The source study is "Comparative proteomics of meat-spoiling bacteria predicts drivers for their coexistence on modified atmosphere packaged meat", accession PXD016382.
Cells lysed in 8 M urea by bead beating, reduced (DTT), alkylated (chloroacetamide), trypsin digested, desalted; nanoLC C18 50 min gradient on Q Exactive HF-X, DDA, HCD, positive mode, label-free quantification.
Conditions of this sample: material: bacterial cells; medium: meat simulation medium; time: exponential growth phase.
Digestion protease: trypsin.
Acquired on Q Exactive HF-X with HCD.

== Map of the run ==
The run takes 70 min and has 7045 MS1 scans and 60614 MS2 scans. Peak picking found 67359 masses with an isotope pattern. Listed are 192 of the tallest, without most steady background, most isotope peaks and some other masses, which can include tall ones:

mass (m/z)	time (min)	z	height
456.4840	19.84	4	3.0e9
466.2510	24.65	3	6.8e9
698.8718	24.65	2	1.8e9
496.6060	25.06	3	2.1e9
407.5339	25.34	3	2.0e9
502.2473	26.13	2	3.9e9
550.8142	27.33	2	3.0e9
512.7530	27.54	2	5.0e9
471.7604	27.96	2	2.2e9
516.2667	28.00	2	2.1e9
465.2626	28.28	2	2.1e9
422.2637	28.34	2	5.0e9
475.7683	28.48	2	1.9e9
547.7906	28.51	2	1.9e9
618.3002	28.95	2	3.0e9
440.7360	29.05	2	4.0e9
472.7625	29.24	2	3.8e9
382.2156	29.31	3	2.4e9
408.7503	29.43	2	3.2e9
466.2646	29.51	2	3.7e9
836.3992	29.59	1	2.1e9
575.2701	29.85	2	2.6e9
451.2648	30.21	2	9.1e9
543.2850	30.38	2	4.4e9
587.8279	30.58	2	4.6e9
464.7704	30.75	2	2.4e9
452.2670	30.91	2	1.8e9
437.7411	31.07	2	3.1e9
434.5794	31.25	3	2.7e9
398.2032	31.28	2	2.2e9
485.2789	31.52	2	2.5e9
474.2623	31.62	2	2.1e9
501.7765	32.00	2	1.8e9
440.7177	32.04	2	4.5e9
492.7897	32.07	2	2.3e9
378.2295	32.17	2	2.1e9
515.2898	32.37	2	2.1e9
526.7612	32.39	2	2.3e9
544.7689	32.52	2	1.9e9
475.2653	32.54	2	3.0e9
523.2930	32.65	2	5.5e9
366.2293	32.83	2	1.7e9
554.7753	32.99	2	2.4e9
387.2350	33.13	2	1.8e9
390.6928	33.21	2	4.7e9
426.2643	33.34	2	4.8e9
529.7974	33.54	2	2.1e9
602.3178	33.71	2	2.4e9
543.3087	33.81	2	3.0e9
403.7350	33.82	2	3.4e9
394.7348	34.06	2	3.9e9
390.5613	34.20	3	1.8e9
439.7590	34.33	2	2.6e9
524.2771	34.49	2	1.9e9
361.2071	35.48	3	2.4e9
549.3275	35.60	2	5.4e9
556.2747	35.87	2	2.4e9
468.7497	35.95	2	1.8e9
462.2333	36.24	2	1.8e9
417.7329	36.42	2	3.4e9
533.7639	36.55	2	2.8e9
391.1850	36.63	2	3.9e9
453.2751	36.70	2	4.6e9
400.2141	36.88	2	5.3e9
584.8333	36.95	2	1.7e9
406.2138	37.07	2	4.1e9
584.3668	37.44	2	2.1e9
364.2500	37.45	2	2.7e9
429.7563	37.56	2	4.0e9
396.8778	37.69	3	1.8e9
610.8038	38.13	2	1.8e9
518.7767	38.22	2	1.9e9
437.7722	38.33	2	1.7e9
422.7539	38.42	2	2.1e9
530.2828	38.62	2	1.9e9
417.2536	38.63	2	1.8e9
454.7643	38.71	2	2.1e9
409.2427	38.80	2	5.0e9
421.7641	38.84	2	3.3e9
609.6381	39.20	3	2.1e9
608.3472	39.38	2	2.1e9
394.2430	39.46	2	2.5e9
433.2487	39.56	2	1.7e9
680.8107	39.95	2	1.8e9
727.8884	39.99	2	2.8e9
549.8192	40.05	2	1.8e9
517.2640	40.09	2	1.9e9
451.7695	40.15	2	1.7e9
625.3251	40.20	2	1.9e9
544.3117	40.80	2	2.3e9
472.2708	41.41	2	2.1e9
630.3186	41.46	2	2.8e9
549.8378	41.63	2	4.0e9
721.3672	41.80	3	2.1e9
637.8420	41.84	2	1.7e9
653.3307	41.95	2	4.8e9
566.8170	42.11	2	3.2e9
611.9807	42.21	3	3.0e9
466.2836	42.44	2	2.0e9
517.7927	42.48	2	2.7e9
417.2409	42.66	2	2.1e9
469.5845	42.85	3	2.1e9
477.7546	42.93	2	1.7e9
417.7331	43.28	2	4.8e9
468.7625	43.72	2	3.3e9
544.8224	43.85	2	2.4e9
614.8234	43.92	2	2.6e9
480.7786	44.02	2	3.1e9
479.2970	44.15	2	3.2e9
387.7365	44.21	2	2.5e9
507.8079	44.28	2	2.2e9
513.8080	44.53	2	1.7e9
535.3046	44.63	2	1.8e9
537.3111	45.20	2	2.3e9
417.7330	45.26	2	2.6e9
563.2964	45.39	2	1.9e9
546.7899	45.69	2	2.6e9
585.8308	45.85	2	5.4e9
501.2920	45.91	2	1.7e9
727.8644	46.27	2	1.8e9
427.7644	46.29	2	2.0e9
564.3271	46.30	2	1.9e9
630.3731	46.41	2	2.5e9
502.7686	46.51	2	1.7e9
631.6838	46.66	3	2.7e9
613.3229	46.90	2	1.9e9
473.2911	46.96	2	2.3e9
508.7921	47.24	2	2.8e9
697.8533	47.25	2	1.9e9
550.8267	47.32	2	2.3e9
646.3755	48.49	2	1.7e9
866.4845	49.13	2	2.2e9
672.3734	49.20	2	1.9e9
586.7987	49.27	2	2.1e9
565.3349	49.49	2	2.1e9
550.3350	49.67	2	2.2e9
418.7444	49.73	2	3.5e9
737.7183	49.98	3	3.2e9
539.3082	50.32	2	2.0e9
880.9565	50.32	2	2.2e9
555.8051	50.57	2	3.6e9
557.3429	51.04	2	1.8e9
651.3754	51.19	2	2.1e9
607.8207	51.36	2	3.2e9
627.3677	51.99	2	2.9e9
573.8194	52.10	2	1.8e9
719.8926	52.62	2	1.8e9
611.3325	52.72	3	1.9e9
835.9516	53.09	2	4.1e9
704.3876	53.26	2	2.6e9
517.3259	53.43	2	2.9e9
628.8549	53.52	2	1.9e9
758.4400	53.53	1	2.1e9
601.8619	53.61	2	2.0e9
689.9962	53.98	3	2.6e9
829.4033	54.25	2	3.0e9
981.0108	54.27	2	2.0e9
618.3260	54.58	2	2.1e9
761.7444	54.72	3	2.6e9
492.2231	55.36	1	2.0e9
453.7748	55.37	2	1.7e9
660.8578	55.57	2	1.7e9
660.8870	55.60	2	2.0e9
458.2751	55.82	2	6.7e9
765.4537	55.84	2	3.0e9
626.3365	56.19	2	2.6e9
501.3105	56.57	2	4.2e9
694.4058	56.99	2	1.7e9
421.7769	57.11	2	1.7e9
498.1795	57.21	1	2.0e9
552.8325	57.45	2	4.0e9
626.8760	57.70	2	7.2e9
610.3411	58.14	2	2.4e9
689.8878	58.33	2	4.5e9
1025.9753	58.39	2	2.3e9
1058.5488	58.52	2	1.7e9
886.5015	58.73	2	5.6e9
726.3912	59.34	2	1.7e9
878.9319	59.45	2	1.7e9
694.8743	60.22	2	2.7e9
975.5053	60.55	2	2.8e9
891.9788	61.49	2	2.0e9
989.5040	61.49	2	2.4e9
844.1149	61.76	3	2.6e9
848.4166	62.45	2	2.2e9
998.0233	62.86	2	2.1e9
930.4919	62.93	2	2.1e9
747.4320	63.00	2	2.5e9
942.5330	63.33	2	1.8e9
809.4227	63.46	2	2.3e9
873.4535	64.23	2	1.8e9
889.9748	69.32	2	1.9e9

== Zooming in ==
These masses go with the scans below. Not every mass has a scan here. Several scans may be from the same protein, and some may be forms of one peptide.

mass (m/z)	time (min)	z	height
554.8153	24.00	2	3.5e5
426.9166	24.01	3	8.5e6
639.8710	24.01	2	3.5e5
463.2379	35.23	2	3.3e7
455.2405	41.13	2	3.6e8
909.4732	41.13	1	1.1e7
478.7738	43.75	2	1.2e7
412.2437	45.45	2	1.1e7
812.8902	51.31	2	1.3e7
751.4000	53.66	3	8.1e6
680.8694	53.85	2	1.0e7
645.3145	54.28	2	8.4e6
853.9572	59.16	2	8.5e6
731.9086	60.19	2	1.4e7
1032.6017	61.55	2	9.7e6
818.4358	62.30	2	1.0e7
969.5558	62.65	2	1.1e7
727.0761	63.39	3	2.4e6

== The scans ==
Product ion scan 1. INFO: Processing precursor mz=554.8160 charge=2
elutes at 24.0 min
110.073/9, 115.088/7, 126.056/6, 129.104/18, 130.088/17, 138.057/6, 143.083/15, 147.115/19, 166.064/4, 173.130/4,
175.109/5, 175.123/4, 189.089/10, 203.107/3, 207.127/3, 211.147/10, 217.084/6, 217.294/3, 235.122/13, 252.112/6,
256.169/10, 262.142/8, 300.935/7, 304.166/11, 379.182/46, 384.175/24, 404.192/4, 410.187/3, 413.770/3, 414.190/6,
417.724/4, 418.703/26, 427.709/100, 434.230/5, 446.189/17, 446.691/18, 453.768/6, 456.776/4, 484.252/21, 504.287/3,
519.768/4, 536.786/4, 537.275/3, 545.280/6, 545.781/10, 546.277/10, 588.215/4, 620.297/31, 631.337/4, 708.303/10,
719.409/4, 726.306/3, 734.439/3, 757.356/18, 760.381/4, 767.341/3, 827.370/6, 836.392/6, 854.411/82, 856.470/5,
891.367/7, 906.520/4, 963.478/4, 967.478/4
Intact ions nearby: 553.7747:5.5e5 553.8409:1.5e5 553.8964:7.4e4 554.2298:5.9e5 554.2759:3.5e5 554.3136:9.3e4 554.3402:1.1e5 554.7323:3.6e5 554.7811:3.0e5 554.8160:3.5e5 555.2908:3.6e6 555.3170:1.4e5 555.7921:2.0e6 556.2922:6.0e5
Identified fragments: [(147.115, "y1 +K"), (734.439, "y6"), (906.520, "y8 +TA"), (453.768, "y8++"), (504.287, "y9++ +T"), (203.107, "b2 +TT"), (129.104, "y1-H2O"), (130.088, "y1-NH3"), (175.109, "a2"), (110.073, "immonium H")]
Proposed peptides:
- TTTAHHVTIK	about even, 50%
- none of these	about even, 50%
Protein: Heat-inducible transcription repressor HrcA (hrcA, A0A9Q3XSW4), if the peptide is right

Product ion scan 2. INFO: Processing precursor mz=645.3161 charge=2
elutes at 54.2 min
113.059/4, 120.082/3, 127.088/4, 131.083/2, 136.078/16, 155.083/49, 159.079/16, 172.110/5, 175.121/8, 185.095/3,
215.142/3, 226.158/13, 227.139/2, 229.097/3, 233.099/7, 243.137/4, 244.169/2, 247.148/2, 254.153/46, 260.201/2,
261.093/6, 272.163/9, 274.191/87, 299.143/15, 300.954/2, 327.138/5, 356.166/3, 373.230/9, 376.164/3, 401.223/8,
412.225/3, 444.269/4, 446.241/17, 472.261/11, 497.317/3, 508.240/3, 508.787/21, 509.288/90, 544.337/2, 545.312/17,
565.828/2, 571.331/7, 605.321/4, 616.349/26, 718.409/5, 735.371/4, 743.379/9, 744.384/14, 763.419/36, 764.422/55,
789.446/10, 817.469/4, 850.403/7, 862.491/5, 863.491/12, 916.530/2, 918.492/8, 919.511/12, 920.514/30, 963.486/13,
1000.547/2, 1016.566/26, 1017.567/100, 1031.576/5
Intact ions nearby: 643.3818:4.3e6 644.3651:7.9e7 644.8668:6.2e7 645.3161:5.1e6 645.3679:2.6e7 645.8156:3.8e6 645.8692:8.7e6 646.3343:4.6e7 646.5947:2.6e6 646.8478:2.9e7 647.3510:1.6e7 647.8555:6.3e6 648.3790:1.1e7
Identified fragments: [(175.121, "y1 +R"), (508.240, "y4 +MMA"), (735.371, "y6 +NL"), (850.403, "y7 +D"), (963.486, "y8 +L"), (327.138, "b2 +YY"), (299.143, "a2"), (412.225, "a3"), (136.078, "immonium Y")]
Proposed peptides:
- YYLDNLMMAR	highly likely, 90%
Protein: Heat-inducible transcription repressor HrcA (hrcA, A0A9Q3XSW4)
Likely also present: TGIPGVFAVGDVR, charge 2, m/z 644.36; its peaks: b2 159.079, b3 272.163, y2 274.191, y4 446.241, y5 545.312, y6 616.349, y7 763.419, y8 862.491, y9 919.511, y10 1016.566

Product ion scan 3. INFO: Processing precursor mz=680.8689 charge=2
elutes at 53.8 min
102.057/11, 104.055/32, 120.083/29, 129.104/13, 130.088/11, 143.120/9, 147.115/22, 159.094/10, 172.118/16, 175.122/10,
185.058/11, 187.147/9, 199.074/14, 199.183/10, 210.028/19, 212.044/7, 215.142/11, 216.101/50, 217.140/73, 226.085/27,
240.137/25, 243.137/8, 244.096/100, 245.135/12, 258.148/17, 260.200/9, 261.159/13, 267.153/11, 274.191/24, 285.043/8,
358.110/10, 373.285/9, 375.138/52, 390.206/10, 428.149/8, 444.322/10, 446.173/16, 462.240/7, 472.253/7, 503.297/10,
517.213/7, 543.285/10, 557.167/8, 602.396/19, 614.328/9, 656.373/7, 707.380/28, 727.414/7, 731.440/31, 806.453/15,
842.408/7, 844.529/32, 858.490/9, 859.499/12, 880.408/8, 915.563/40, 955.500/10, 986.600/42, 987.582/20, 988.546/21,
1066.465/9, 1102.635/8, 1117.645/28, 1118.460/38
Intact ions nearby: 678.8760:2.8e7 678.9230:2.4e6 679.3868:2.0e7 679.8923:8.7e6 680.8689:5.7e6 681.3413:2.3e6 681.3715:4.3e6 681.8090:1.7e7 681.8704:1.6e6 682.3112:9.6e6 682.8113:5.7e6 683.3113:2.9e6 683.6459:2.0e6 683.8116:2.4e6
Identified fragments: [(147.115, "y1 +K"), (260.200, "y2 +I"), (373.285, "y3 +L"), (444.322, "y4 +A"), (602.396, "y6 +SA"), (731.440, "y7 +E"), (844.529, "y8 +L"), (915.563, "y9 +A"), (986.600, "y10 +A"), (1117.645, "y11 +M"), (244.096, "b2 +NE"), (375.138, "b3 +M"), (446.173, "b4 +A"), (517.213, "b5 +A"), (129.104, "y1-H2O"), (130.088, "y1-NH3"), (226.085, "b2-H2O"), (358.110, "b3-NH3"), (216.101, "a2"), (215.142, "int(LE-CO)"), (243.137, "int(LE)"), (102.057, "immonium E"), (104.055, "immonium M")]
Proposed peptides:
- NEMAALESAALIK	almost certain, 99%
Protein: Heat-inducible transcription repressor HrcA (hrcA, A0A9Q3XSW4)

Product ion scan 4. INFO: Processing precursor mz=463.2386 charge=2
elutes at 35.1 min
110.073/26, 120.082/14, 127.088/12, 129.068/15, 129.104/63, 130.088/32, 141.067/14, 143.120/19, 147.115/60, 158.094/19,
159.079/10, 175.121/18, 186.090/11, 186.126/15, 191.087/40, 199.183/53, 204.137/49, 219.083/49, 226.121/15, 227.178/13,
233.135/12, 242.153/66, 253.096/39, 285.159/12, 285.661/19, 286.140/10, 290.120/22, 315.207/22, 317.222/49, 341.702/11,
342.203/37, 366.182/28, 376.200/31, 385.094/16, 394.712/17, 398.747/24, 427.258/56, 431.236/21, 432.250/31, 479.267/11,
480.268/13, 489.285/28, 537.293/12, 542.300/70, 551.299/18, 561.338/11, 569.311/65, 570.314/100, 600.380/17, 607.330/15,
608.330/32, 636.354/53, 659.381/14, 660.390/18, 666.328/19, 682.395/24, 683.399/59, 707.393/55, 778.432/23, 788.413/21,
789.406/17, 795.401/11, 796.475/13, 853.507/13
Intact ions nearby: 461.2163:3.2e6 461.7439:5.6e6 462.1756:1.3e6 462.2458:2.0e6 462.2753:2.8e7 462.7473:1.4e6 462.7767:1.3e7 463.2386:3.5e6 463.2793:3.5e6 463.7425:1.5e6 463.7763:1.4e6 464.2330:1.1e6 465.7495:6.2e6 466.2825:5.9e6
Identified fragments: [(175.121, "y1 +R"), (376.200, "y3 +SN"), (489.285, "y4 +L"), (636.354, "y5 +F"), (707.393, "y6 +A"), (778.432, "y7 +A"), (219.083, "b2 +M[Oxidation]A"), (290.120, "b3 +A"), (158.094, "y1-NH3"), (226.121, "b3-CH4SO"), (191.087, "a2"), (431.236, "prec-CH4SO++"), (120.082, "immonium F")]
Proposed peptides:
- M[Oxidation]AAFLSNR	almost certain, 99%
Protein: Helix-turn-helix transcriptional regulator (C122C_1533, A0A9Q3SVL9)
Likely also present: AGLIHDIGK, charge 2, m/z 462.28; its peaks: b2 129.068, y1 147.115, y2 204.137, b3 242.153, y3 317.222, y4 432.250, y5 569.311, b6 607.330, y6 682.395

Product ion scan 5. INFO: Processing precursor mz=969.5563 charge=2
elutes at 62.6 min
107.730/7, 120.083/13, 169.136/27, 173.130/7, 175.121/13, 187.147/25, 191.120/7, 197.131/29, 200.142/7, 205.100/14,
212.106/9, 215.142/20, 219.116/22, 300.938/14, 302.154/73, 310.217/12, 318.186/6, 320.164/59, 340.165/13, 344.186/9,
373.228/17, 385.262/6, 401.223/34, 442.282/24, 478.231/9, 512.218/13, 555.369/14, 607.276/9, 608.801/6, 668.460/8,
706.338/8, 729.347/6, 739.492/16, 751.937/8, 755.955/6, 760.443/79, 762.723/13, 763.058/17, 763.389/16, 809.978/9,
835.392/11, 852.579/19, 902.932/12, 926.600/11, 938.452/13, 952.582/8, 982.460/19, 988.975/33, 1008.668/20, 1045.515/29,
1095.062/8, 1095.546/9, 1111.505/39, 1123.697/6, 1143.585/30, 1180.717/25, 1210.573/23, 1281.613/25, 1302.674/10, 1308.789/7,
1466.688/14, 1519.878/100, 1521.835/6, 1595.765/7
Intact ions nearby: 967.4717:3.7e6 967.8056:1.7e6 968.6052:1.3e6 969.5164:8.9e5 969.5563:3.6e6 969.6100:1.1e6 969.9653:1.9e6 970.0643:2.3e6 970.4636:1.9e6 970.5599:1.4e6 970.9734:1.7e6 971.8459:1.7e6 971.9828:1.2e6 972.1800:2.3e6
Identified fragments: [(175.121, "y1 +R"), (385.262, "y3 +PI"), (442.282, "y4 +G"), (555.369, "y5 +L"), (668.460, "y6 +L"), (739.492, "y7 +A"), (852.579, "y8 +I"), (1008.668, "y10 +GV"), (1123.697, "y11 +D"), (1180.717, "y12 +G"), (1308.789, "y13 +Q"), (1519.878, "y15 +PN"), (760.443, "y15++"), (809.978, "y16++ +V"), (219.116, "b2 +AF"), (320.164, "b3 +T"), (751.937, "y15-NH3++"), (302.154, "b3-H2O"), (401.223, "b4-H2O"), (191.120, "a2"), (169.136, "int(VP-CO)"), (197.131, "int(VP)"), (212.106, "int(PN)"), (340.165, "int(PNQ)"), (512.218, "int(PNQGD)"), (120.083, "immonium F")]
Proposed peptides:
- AFTVPNQGDGVIALLGPIR	almost certain, 99%
Protein: Heat-inducible transcription repressor HrcA (hrcA, A0A9Q3XSW4)
Likely also present: TLEEGQAVEFEVETSDR, charge 2, m/z 969.96; its peaks: b2 215.142, b3 344.186, y4 478.231, y5 607.276, b7 729.347, y7 835.392, y8 982.460, y9 1111.505, y10 1210.573, y11 1281.613, y13 1466.688

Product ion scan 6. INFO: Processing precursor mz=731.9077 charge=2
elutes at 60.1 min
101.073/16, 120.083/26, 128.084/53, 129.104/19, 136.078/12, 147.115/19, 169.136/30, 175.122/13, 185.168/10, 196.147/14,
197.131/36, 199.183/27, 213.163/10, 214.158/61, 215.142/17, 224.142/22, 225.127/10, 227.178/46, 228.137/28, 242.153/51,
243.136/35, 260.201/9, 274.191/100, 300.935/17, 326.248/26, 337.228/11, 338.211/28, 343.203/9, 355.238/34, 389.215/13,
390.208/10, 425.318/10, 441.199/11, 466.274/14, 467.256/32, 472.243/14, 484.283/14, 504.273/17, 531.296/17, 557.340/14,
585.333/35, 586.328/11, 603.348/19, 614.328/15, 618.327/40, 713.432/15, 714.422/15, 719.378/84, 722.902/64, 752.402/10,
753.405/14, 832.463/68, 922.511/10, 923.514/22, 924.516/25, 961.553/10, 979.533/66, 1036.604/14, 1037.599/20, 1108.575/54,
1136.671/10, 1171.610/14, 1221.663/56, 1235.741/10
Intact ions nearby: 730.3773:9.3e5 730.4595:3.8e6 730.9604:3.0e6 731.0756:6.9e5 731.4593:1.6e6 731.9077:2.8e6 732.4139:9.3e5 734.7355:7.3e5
Identified fragments: [(175.122, "y1 +R"), (274.191, "y2 +V"), (389.215, "y3 +D"), (531.296, "y5 +AA"), (618.327, "y6 +S"), (719.378, "y7 +T"), (832.463, "y8 +L"), (979.533, "y9 +F"), (1108.575, "y10 +E"), (1221.663, "y11 +L"), (242.153, "b2 +QL"), (355.238, "b3 +L"), (484.283, "b4 +E"), (224.142, "b2-H2O"), (225.127, "b2-NH3"), (337.228, "b3-H2O"), (338.211, "b3-NH3"), (466.274, "b4-H2O"), (467.256, "b4-NH3"), (614.328, "b5-NH3"), (1171.610, "b11-H2O"), (101.073, "a1"), (214.158, "a2"), (722.902, "prec-H2O++"), (197.131, "int(LT-H2O)"), (215.142, "int(LT)"), (243.136, "int(LE)"), (390.208, "int(LEF)"), (120.083, "immonium F")]
Proposed peptides:
- QLLEFLTSAADVR	almost certain, 99%
Protein: Heat-inducible transcription repressor HrcA (hrcA, A0A9Q3XSW4)
Likely also present: ILVVIGIGGSYLGAK, charge 2, m/z 730.46; its peaks: y1 147.115, b2 227.178, b3 326.248, b4 425.318, y8 752.402, y10 922.511

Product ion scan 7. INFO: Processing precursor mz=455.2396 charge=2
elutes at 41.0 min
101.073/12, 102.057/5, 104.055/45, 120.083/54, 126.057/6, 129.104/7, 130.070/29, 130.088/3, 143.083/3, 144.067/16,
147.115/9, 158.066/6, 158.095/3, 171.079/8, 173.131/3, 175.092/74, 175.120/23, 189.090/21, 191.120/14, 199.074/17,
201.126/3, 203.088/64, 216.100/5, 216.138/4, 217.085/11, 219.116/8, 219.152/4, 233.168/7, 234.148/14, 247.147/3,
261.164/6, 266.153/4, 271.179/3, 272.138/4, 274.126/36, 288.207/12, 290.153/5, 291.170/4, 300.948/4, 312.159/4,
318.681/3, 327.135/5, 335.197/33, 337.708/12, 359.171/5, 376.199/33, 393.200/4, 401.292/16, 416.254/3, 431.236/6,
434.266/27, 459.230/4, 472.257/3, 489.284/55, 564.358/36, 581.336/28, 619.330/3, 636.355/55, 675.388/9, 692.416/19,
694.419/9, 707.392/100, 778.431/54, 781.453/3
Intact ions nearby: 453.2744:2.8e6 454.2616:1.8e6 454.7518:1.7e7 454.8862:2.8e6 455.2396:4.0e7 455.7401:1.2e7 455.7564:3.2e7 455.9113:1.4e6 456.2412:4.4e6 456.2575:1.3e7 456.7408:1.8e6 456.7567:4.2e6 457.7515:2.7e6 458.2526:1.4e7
Relative to scan 4, the neutral mass is about 16.00 Da lighter. Recurring here: scan 4's y1, y3, y4, y5, y6 and y7. Moved by the same mass: that scan's b2 to 203.088, b3 to 274.126.
Identified fragments: [(175.120, "y1 +R"), (376.199, "y3 +SN"), (489.284, "y4 +L"), (636.355, "y5 +F"), (318.681, "y5++"), (707.392, "y6 +A"), (778.431, "y7 +A"), (203.088, "b2 +MA"), (274.126, "b3 +A"), (158.095, "y1-NH3"), (272.138, "y2-NH3"), (359.171, "y3-NH3"), (472.257, "y4-NH3"), (619.330, "y5-NH3"), (175.092, "a2"), (143.083, "int(AA)"), (173.131, "int(LS-CO)"), (191.120, "int(AF-CO)"), (201.126, "int(LS)"), (219.116, "int(AF)"), (233.168, "int(FL-CO)"), (261.164, "int(FL)"), (290.153, "int(AAF)"), (104.055, "immonium M"), (120.083, "immonium F")]
Proposed peptides:
- MAAFLSNR	almost certain, 99%
Protein: Helix-turn-helix transcriptional regulator (C122C_1533, A0A9Q3SVL9)
Likely also present: ESLFVTSK, charge 2, m/z 455.75; its peaks: y1 147.115, b2 217.085, y2 234.148, y3 335.197, y4 434.266, y5 581.336, y6 694.419, y7 781.453

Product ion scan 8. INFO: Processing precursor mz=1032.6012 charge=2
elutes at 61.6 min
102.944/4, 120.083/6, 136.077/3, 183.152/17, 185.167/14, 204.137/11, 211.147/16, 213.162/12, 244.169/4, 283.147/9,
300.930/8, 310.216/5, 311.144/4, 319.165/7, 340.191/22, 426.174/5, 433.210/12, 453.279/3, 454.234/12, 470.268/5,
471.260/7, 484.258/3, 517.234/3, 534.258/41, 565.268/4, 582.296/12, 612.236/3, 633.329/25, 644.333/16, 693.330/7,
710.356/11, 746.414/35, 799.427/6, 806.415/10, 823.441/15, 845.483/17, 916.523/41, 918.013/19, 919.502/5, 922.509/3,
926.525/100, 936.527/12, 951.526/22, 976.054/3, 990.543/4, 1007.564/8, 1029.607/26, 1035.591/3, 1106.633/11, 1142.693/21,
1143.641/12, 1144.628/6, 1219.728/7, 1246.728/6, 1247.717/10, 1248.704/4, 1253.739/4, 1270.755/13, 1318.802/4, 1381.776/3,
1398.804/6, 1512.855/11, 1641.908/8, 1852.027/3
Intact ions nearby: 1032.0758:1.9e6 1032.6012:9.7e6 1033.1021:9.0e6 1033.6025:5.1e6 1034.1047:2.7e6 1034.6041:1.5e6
Identified fragments: [(204.137, "y2 +GK"), (319.165, "y3 +D"), (433.210, "y4 +N"), (534.258, "y5 +T"), (633.329, "y6 +V"), (746.414, "y7 +L"), (845.483, "y8 +V"), (916.523, "y9 +A"), (1029.607, "y10 +I"), (1142.693, "y11 +L"), (1270.755, "y12 +Q"), (1398.804, "y13 +Q"), (1512.855, "y14 +N"), (1641.908, "y15 +E"), (1852.027, "y17 +PL"), (926.525, "y17++"), (976.054, "y18++ +V"), (213.162, "b2 +LV"), (310.216, "b3 +P"), (922.509, "b8"), (1035.591, "b9 +L"), (1219.728, "b11 +IA"), (517.234, "y5-NH3"), (1381.776, "y13-NH3"), (918.013, "y17-NH3++"), (185.167, "a2"), (183.152, "int(PL-CO)"), (211.147, "int(PL)"), (340.191, "int(PLE)"), (454.234, "int(PLEN)"), (484.258, "int(NQQL)"), (582.296, "int(PLENQ)"), (710.356, "int(PLENQQ)")]
Proposed peptides:
- LVPLENQQLIAVLVTNDGK	almost certain, 99%
Protein: Heat-inducible transcription repressor HrcA (hrcA, A0A9Q3XSW4)

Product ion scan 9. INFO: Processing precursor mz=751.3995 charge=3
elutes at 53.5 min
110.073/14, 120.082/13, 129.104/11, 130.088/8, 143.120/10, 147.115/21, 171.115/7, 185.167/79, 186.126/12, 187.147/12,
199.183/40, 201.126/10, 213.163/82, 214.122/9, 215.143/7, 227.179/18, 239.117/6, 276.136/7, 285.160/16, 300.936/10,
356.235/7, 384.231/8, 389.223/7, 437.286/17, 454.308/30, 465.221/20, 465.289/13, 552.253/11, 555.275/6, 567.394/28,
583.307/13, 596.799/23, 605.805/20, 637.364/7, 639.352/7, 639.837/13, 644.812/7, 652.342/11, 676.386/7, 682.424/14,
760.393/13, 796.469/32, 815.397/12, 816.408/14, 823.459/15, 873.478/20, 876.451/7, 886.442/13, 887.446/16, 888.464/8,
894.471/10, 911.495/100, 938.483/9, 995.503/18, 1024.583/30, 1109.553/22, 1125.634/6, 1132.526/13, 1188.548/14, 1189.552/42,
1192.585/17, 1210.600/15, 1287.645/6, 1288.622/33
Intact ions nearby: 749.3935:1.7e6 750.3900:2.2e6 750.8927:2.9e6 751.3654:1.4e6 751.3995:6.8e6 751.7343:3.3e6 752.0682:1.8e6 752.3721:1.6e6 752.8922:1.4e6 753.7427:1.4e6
Identified fragments: no ion series assigned
Proposed peptides: unassigned

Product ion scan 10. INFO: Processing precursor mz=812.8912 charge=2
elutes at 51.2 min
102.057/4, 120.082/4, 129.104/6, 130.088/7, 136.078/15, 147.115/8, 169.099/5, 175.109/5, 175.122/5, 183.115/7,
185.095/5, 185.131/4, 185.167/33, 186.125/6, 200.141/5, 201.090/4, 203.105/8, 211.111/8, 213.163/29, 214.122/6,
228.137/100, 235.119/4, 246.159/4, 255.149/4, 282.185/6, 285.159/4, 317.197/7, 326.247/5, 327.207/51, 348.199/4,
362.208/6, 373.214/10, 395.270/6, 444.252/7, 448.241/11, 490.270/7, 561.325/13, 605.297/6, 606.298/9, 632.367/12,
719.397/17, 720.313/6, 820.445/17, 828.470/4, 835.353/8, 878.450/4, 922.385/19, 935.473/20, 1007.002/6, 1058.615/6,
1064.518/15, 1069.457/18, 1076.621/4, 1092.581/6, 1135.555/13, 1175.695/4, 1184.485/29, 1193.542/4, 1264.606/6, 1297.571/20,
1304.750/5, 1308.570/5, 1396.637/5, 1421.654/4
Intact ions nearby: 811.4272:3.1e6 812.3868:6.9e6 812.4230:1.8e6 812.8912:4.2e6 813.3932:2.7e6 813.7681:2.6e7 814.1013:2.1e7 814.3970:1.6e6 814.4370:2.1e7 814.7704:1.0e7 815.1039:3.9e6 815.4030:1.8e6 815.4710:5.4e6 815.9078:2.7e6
Identified fragments: [(147.115, "y1 +K"), (362.208, "y3 +NT"), (490.270, "y4 +Q"), (605.297, "y5 +D"), (835.353, "y7 +DD"), (922.385, "y8 +S"), (1069.457, "y9 +F"), (1184.485, "y10 +D"), (1297.571, "y11 +L"), (1396.637, "y12 +V"), (228.137, "b2 +LN"), (327.207, "b3 +V"), (129.104, "y1-H2O"), (130.088, "y1-NH3"), (211.111, "b2-NH3"), (200.141, "a2"), (185.167, "int(VL-CO)"), (186.125, "int(NV-CO)"), (213.163, "int(VL)"), (214.122, "int(NV)"), (120.082, "immonium F"), (606.298, "y5 13C")]
Proposed peptides:
- LNVLDFSDDDQNTK as its M+1 isotope	almost certain, 99%
Protein: Heat-inducible transcription repressor HrcA (hrcA, A0A9Q3XSW4)

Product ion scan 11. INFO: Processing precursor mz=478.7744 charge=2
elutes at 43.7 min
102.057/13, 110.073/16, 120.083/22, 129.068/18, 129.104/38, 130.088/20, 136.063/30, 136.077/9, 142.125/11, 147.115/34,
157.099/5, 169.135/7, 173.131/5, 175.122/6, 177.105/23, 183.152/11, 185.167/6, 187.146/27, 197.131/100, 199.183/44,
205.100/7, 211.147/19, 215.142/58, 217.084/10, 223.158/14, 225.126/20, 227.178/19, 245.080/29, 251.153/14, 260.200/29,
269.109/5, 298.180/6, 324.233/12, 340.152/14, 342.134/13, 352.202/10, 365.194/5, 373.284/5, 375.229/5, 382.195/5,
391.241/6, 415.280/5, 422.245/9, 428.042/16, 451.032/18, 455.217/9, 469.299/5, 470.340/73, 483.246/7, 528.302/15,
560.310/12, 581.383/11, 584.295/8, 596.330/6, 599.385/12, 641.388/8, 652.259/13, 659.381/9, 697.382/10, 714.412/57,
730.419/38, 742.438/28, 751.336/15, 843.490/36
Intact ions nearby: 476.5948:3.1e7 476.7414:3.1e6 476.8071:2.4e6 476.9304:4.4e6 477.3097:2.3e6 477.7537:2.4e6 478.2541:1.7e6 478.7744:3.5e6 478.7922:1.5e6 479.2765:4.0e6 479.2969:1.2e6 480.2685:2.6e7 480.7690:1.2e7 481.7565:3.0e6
Identified fragments: [(147.115, "y1 +K"), (260.200, "y2 +L"), (373.284, "y3 +L"), (470.340, "y4 +P"), (599.385, "y5 +E"), (714.412, "y6 +D"), (129.104, "y1-H2O"), (130.088, "y1-NH3"), (697.382, "y6-NH3"), (225.126, "b2-H2O"), (340.152, "b3-H2O"), (102.057, "a1"), (215.142, "a2"), (324.233, "int(PLL)"), (342.134, "int(DEP)"), (455.217, "int(IDEP)")]
Proposed peptides:
- EIDEPLLK	almost certain, 99%
Protein: Heat-inducible transcription repressor HrcA (hrcA, A0A9Q3XSW4)
Likely also present: ILAVGQLDK, charge 2, m/z 478.80; its peaks: b2 227.178, y3 375.229, y5 560.310, y6 659.381, y7 730.419

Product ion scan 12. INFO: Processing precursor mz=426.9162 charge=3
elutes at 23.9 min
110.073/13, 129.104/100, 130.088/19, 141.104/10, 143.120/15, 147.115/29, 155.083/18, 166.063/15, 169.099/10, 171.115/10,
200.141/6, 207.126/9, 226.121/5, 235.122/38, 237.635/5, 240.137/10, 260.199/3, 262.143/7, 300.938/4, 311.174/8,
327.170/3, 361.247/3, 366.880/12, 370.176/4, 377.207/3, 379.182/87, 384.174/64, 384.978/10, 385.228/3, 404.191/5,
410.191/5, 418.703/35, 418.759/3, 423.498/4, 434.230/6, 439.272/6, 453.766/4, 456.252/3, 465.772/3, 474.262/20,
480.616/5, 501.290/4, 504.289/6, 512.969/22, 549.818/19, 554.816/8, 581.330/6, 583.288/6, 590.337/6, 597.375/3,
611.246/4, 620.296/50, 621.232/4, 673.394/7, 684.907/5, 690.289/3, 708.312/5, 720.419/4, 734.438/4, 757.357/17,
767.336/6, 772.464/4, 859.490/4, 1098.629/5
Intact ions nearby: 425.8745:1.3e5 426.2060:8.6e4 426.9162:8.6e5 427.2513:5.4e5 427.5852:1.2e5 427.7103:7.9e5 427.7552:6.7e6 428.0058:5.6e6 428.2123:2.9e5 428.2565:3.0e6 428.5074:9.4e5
Identified fragments: [(147.115, "y1 +K"), (260.199, "y2 +I"), (361.247, "y3 +T"), (597.375, "y5 +HV"), (734.438, "y6 +H"), (453.766, "y8++ +TA"), (504.289, "y9++ +T"), (554.816, "y10++ +T"), (590.337, "y11++ +A"), (171.115, "b2 +VA"), (474.262, "b5 +TTT"), (129.104, "y1-H2O"), (130.088, "y1-NH3"), (581.330, "y11-H2O++"), (456.252, "b5-H2O"), (143.120, "a2"), (110.073, "immonium H")]
Proposed peptides:
- VATTTAHHVTIK	almost certain, 99%
Protein: Heat-inducible transcription repressor HrcA (hrcA, A0A9Q3XSW4)

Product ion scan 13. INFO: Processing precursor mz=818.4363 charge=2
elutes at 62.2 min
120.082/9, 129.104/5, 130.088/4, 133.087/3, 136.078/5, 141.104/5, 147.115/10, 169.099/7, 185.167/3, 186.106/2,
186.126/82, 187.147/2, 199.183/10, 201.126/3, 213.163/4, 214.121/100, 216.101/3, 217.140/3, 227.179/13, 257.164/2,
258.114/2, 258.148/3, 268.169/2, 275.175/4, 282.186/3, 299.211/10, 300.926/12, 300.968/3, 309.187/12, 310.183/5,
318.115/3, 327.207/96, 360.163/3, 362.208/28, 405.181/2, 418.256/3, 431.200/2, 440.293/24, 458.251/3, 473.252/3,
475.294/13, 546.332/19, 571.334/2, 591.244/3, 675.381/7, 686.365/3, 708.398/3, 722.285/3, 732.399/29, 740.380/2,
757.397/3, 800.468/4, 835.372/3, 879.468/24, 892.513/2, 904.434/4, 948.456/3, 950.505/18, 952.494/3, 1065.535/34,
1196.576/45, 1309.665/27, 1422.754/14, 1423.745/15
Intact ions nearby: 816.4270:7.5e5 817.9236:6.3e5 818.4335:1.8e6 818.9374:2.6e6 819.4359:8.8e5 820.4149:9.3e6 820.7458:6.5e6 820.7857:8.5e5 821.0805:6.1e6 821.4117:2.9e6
Identified fragments: [(147.115, "y1 +K"), (275.175, "y2 +Q"), (362.208, "y3 +S"), (475.294, "y4 +L"), (546.332, "y5 +A"), (675.381, "y6 +E"), (732.399, "y7 +G"), (879.468, "y8 +F"), (950.505, "y9 +A"), (1065.535, "y10 +D"), (1196.576, "y11 +M"), (1309.665, "y12 +L"), (1422.754, "y13 +L"), (214.121, "b2 +NV"), (327.207, "b3 +L"), (440.293, "b4 +L"), (571.334, "b5 +M"), (686.365, "b6 +D"), (757.397, "b7 +A"), (129.104, "y1-H2O"), (130.088, "y1-NH3"), (257.164, "y2-H2O"), (258.148, "y2-NH3"), (310.183, "b3-NH3"), (740.380, "b7-NH3"), (186.126, "a2"), (299.211, "a3"), (185.167, "int(VL-CO)"), (199.183, "int(LL-CO)"), (201.126, "int(LS)"), (213.163, "int(VL)"), (216.101, "int(SQ)"), (227.179, "int(LL)"), (258.114, "int(GEA)"), (318.115, "int(MDA)"), (360.163, "int(LMD)"), (405.181, "int(AFGE)"), (431.200, "int(LMDA)"), (473.252, "int(LLMD)"), (120.082, "immonium F"), (1423.745, "y13 13C")]
Proposed peptides:
- NVLLMDAFGEALSQK	almost certain, 99%
Protein: Heat-inducible transcription repressor HrcA (hrcA, A0A9Q3XSW4)

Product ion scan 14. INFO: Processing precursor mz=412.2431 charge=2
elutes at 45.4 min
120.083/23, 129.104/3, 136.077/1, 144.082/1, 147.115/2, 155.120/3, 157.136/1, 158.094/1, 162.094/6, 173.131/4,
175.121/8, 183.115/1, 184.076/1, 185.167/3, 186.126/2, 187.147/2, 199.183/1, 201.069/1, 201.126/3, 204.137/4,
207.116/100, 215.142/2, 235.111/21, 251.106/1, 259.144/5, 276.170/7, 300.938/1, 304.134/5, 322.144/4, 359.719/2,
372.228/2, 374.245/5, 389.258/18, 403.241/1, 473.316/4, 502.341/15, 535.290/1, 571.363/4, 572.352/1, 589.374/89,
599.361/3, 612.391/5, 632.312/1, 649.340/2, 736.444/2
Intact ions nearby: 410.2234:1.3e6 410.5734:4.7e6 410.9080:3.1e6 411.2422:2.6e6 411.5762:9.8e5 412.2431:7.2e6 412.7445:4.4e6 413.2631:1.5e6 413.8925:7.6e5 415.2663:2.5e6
Identified fragments: [(175.121, "y1 +R"), (276.170, "y2 +T"), (389.258, "y3 +I"), (502.341, "y4 +L"), (589.374, "y5 +S"), (736.444, "y6 +F"), (235.111, "b2 +SF"), (322.144, "b3 +S"), (158.094, "y1-NH3"), (259.144, "y2-NH3"), (372.228, "y3-NH3"), (571.363, "y5-H2O"), (572.352, "y5-NH3"), (359.719, "y6-H2O++"), (304.134, "b3-H2O"), (207.116, "a2"), (403.241, "prec-H2O++"), (173.131, "int(SL-CO)"), (183.115, "int(SL-H2O)"), (187.147, "int(IT-CO)"), (201.126, "int(SL)"), (215.142, "int(IT)"), (120.083, "immonium F")]
Proposed peptides:
- SFSLITR	highly likely, 95%
Protein: Heat-inducible transcription repressor HrcA (hrcA, A0A9Q3XSW4)

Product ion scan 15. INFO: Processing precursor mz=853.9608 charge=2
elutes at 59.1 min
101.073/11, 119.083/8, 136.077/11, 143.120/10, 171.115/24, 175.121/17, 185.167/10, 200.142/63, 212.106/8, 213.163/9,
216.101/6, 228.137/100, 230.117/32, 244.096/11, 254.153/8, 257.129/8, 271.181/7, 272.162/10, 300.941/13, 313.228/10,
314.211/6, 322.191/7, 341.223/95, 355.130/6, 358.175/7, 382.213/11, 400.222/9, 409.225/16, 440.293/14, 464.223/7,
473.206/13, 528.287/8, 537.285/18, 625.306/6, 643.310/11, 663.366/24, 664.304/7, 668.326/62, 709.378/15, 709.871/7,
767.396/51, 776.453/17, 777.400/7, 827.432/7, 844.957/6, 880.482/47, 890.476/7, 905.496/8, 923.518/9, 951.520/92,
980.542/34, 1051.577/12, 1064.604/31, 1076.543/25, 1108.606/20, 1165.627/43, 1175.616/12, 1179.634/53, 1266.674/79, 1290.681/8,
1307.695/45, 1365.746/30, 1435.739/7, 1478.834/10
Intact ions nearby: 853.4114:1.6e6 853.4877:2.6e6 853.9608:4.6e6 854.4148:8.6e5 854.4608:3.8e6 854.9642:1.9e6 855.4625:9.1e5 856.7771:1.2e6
Identified fragments: [(175.121, "y1 +R"), (322.191, "y2 +F"), (409.225, "y3 +S"), (537.285, "y4 +Q"), (668.326, "y5 +M"), (767.396, "y6 +V"), (880.482, "y7 +L"), (951.520, "y8 +A"), (1064.604, "y9 +I"), (1179.634, "y10 +D"), (1307.695, "y11 +Q"), (171.115, "b2 +VA"), (272.162, "b3 +T"), (400.222, "b4 +Q"), (528.287, "b5 +Q"), (643.310, "b6 +D"), (827.432, "b8 +IA"), (709.378, "y12-H2O++"), (709.871, "y12-NH3++"), (254.153, "b3-H2O"), (382.213, "b4-H2O"), (625.306, "b6-H2O"), (143.120, "a2"), (844.957, "prec-H2O++"), (185.167, "int(LV-CO)"), (212.106, "int(TQ-H2O)"), (213.163, "int(LV)"), (216.101, "int(QS)"), (230.117, "int(TQ)"), (244.096, "int(QD)"), (257.129, "int(QQ)"), (358.175, "int(TQQ)"), (473.206, "int(TQQD)"), (101.073, "immonium Q")]
Proposed peptides:
- VATQQDIALVMQSFR	almost certain, 99%
Protein: Heat-inducible transcription repressor HrcA (hrcA, A0A9Q3XSW4)

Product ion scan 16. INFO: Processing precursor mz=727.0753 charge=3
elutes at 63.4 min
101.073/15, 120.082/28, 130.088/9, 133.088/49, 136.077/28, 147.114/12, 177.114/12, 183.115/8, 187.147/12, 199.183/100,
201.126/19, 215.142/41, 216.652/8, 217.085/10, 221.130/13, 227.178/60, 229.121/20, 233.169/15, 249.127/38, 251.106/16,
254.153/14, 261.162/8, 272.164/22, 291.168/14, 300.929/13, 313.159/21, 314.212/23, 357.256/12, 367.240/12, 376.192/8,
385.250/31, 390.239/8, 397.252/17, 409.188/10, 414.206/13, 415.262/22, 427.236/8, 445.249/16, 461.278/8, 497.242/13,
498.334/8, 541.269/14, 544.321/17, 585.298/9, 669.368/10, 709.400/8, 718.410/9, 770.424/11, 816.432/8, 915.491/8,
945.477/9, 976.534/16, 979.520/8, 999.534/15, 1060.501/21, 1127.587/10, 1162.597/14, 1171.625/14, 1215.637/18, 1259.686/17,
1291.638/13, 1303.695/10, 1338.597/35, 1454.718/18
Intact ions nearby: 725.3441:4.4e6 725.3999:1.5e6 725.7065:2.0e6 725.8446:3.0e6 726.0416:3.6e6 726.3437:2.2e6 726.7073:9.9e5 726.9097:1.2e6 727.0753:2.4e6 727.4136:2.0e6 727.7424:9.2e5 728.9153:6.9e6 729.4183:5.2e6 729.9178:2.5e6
Identified fragments: [(147.114, "y1 +K"), (291.168, "y3 +GS"), (390.239, "y4 +V"), (461.278, "y5 +A"), (770.424, "y8 +TAH"), (999.534, "y10 +TQ"), (1162.597, "y11 +Y"), (1291.638, "y12 +E"), (1454.718, "y13 +Y"), (227.178, "b2 +LI"), (498.334, "b5 +LSA"), (130.088, "y1-NH3"), (199.183, "a2"), (254.153, "int(LSA-H2O)"), (272.164, "int(LSA)"), (314.212, "int(ILS)"), (385.250, "int(ILSA)"), (101.073, "immonium Q"), (136.077, "immonium Y")]
Proposed peptides:
- LILSAIIYEYTQTAHAVGSK as its M+1 isotope	almost certain, 99%
Protein: Heat-inducible transcription repressor HrcA (hrcA, A0A9Q3XSW4)

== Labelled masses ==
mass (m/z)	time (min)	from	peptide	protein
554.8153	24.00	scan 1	TTTAHHVTIK (uncertain)	hrcA, if the peptide is right
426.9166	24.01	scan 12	VATTTAHHVTIK	hrcA
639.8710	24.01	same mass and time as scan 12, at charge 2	VATTTAHHVTIK	hrcA
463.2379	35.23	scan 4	M[Oxidation]AAFLSNR	Helix-turn-helix transcriptional regulator (A0A9Q3SVL9)
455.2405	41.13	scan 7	MAAFLSNR	Helix-turn-helix transcriptional regulator (A0A9Q3SVL9)
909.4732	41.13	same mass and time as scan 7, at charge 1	MAAFLSNR	Helix-turn-helix transcriptional regulator (A0A9Q3SVL9)
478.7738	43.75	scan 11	EIDEPLLK	hrcA
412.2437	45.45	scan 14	SFSLITR	hrcA
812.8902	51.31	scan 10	LNVLDFSDDDQNTK as its M+1 isotope	hrcA
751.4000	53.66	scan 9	not assigned	-
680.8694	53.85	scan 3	NEMAALESAALIK	hrcA
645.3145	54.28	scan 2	YYLDNLMMAR	hrcA
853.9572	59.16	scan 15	VATQQDIALVMQSFR	hrcA
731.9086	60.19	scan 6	QLLEFLTSAADVR	hrcA
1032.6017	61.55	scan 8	LVPLENQQLIAVLVTNDGK	hrcA
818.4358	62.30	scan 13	NVLLMDAFGEALSQK	hrcA
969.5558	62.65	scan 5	AFTVPNQGDGVIALLGPIR	hrcA
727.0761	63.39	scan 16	LILSAIIYEYTQTAHAVGSK as its M+1 isotope	hrcA

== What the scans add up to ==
- Scans 2, 3, 5, 6, 8, 10, 11, 12, 13, 14, 15 and 16: 12 peptides of Heat-inducible transcription repressor HrcA (hrcA, A0A9Q3XSW4). These scans cover residues 8-27, 44-56, 73-97, 139-157, 238-251, 255-267, 269-280, 284-317 and 323-337 of its 342 residues. Scan 1 may belong here too.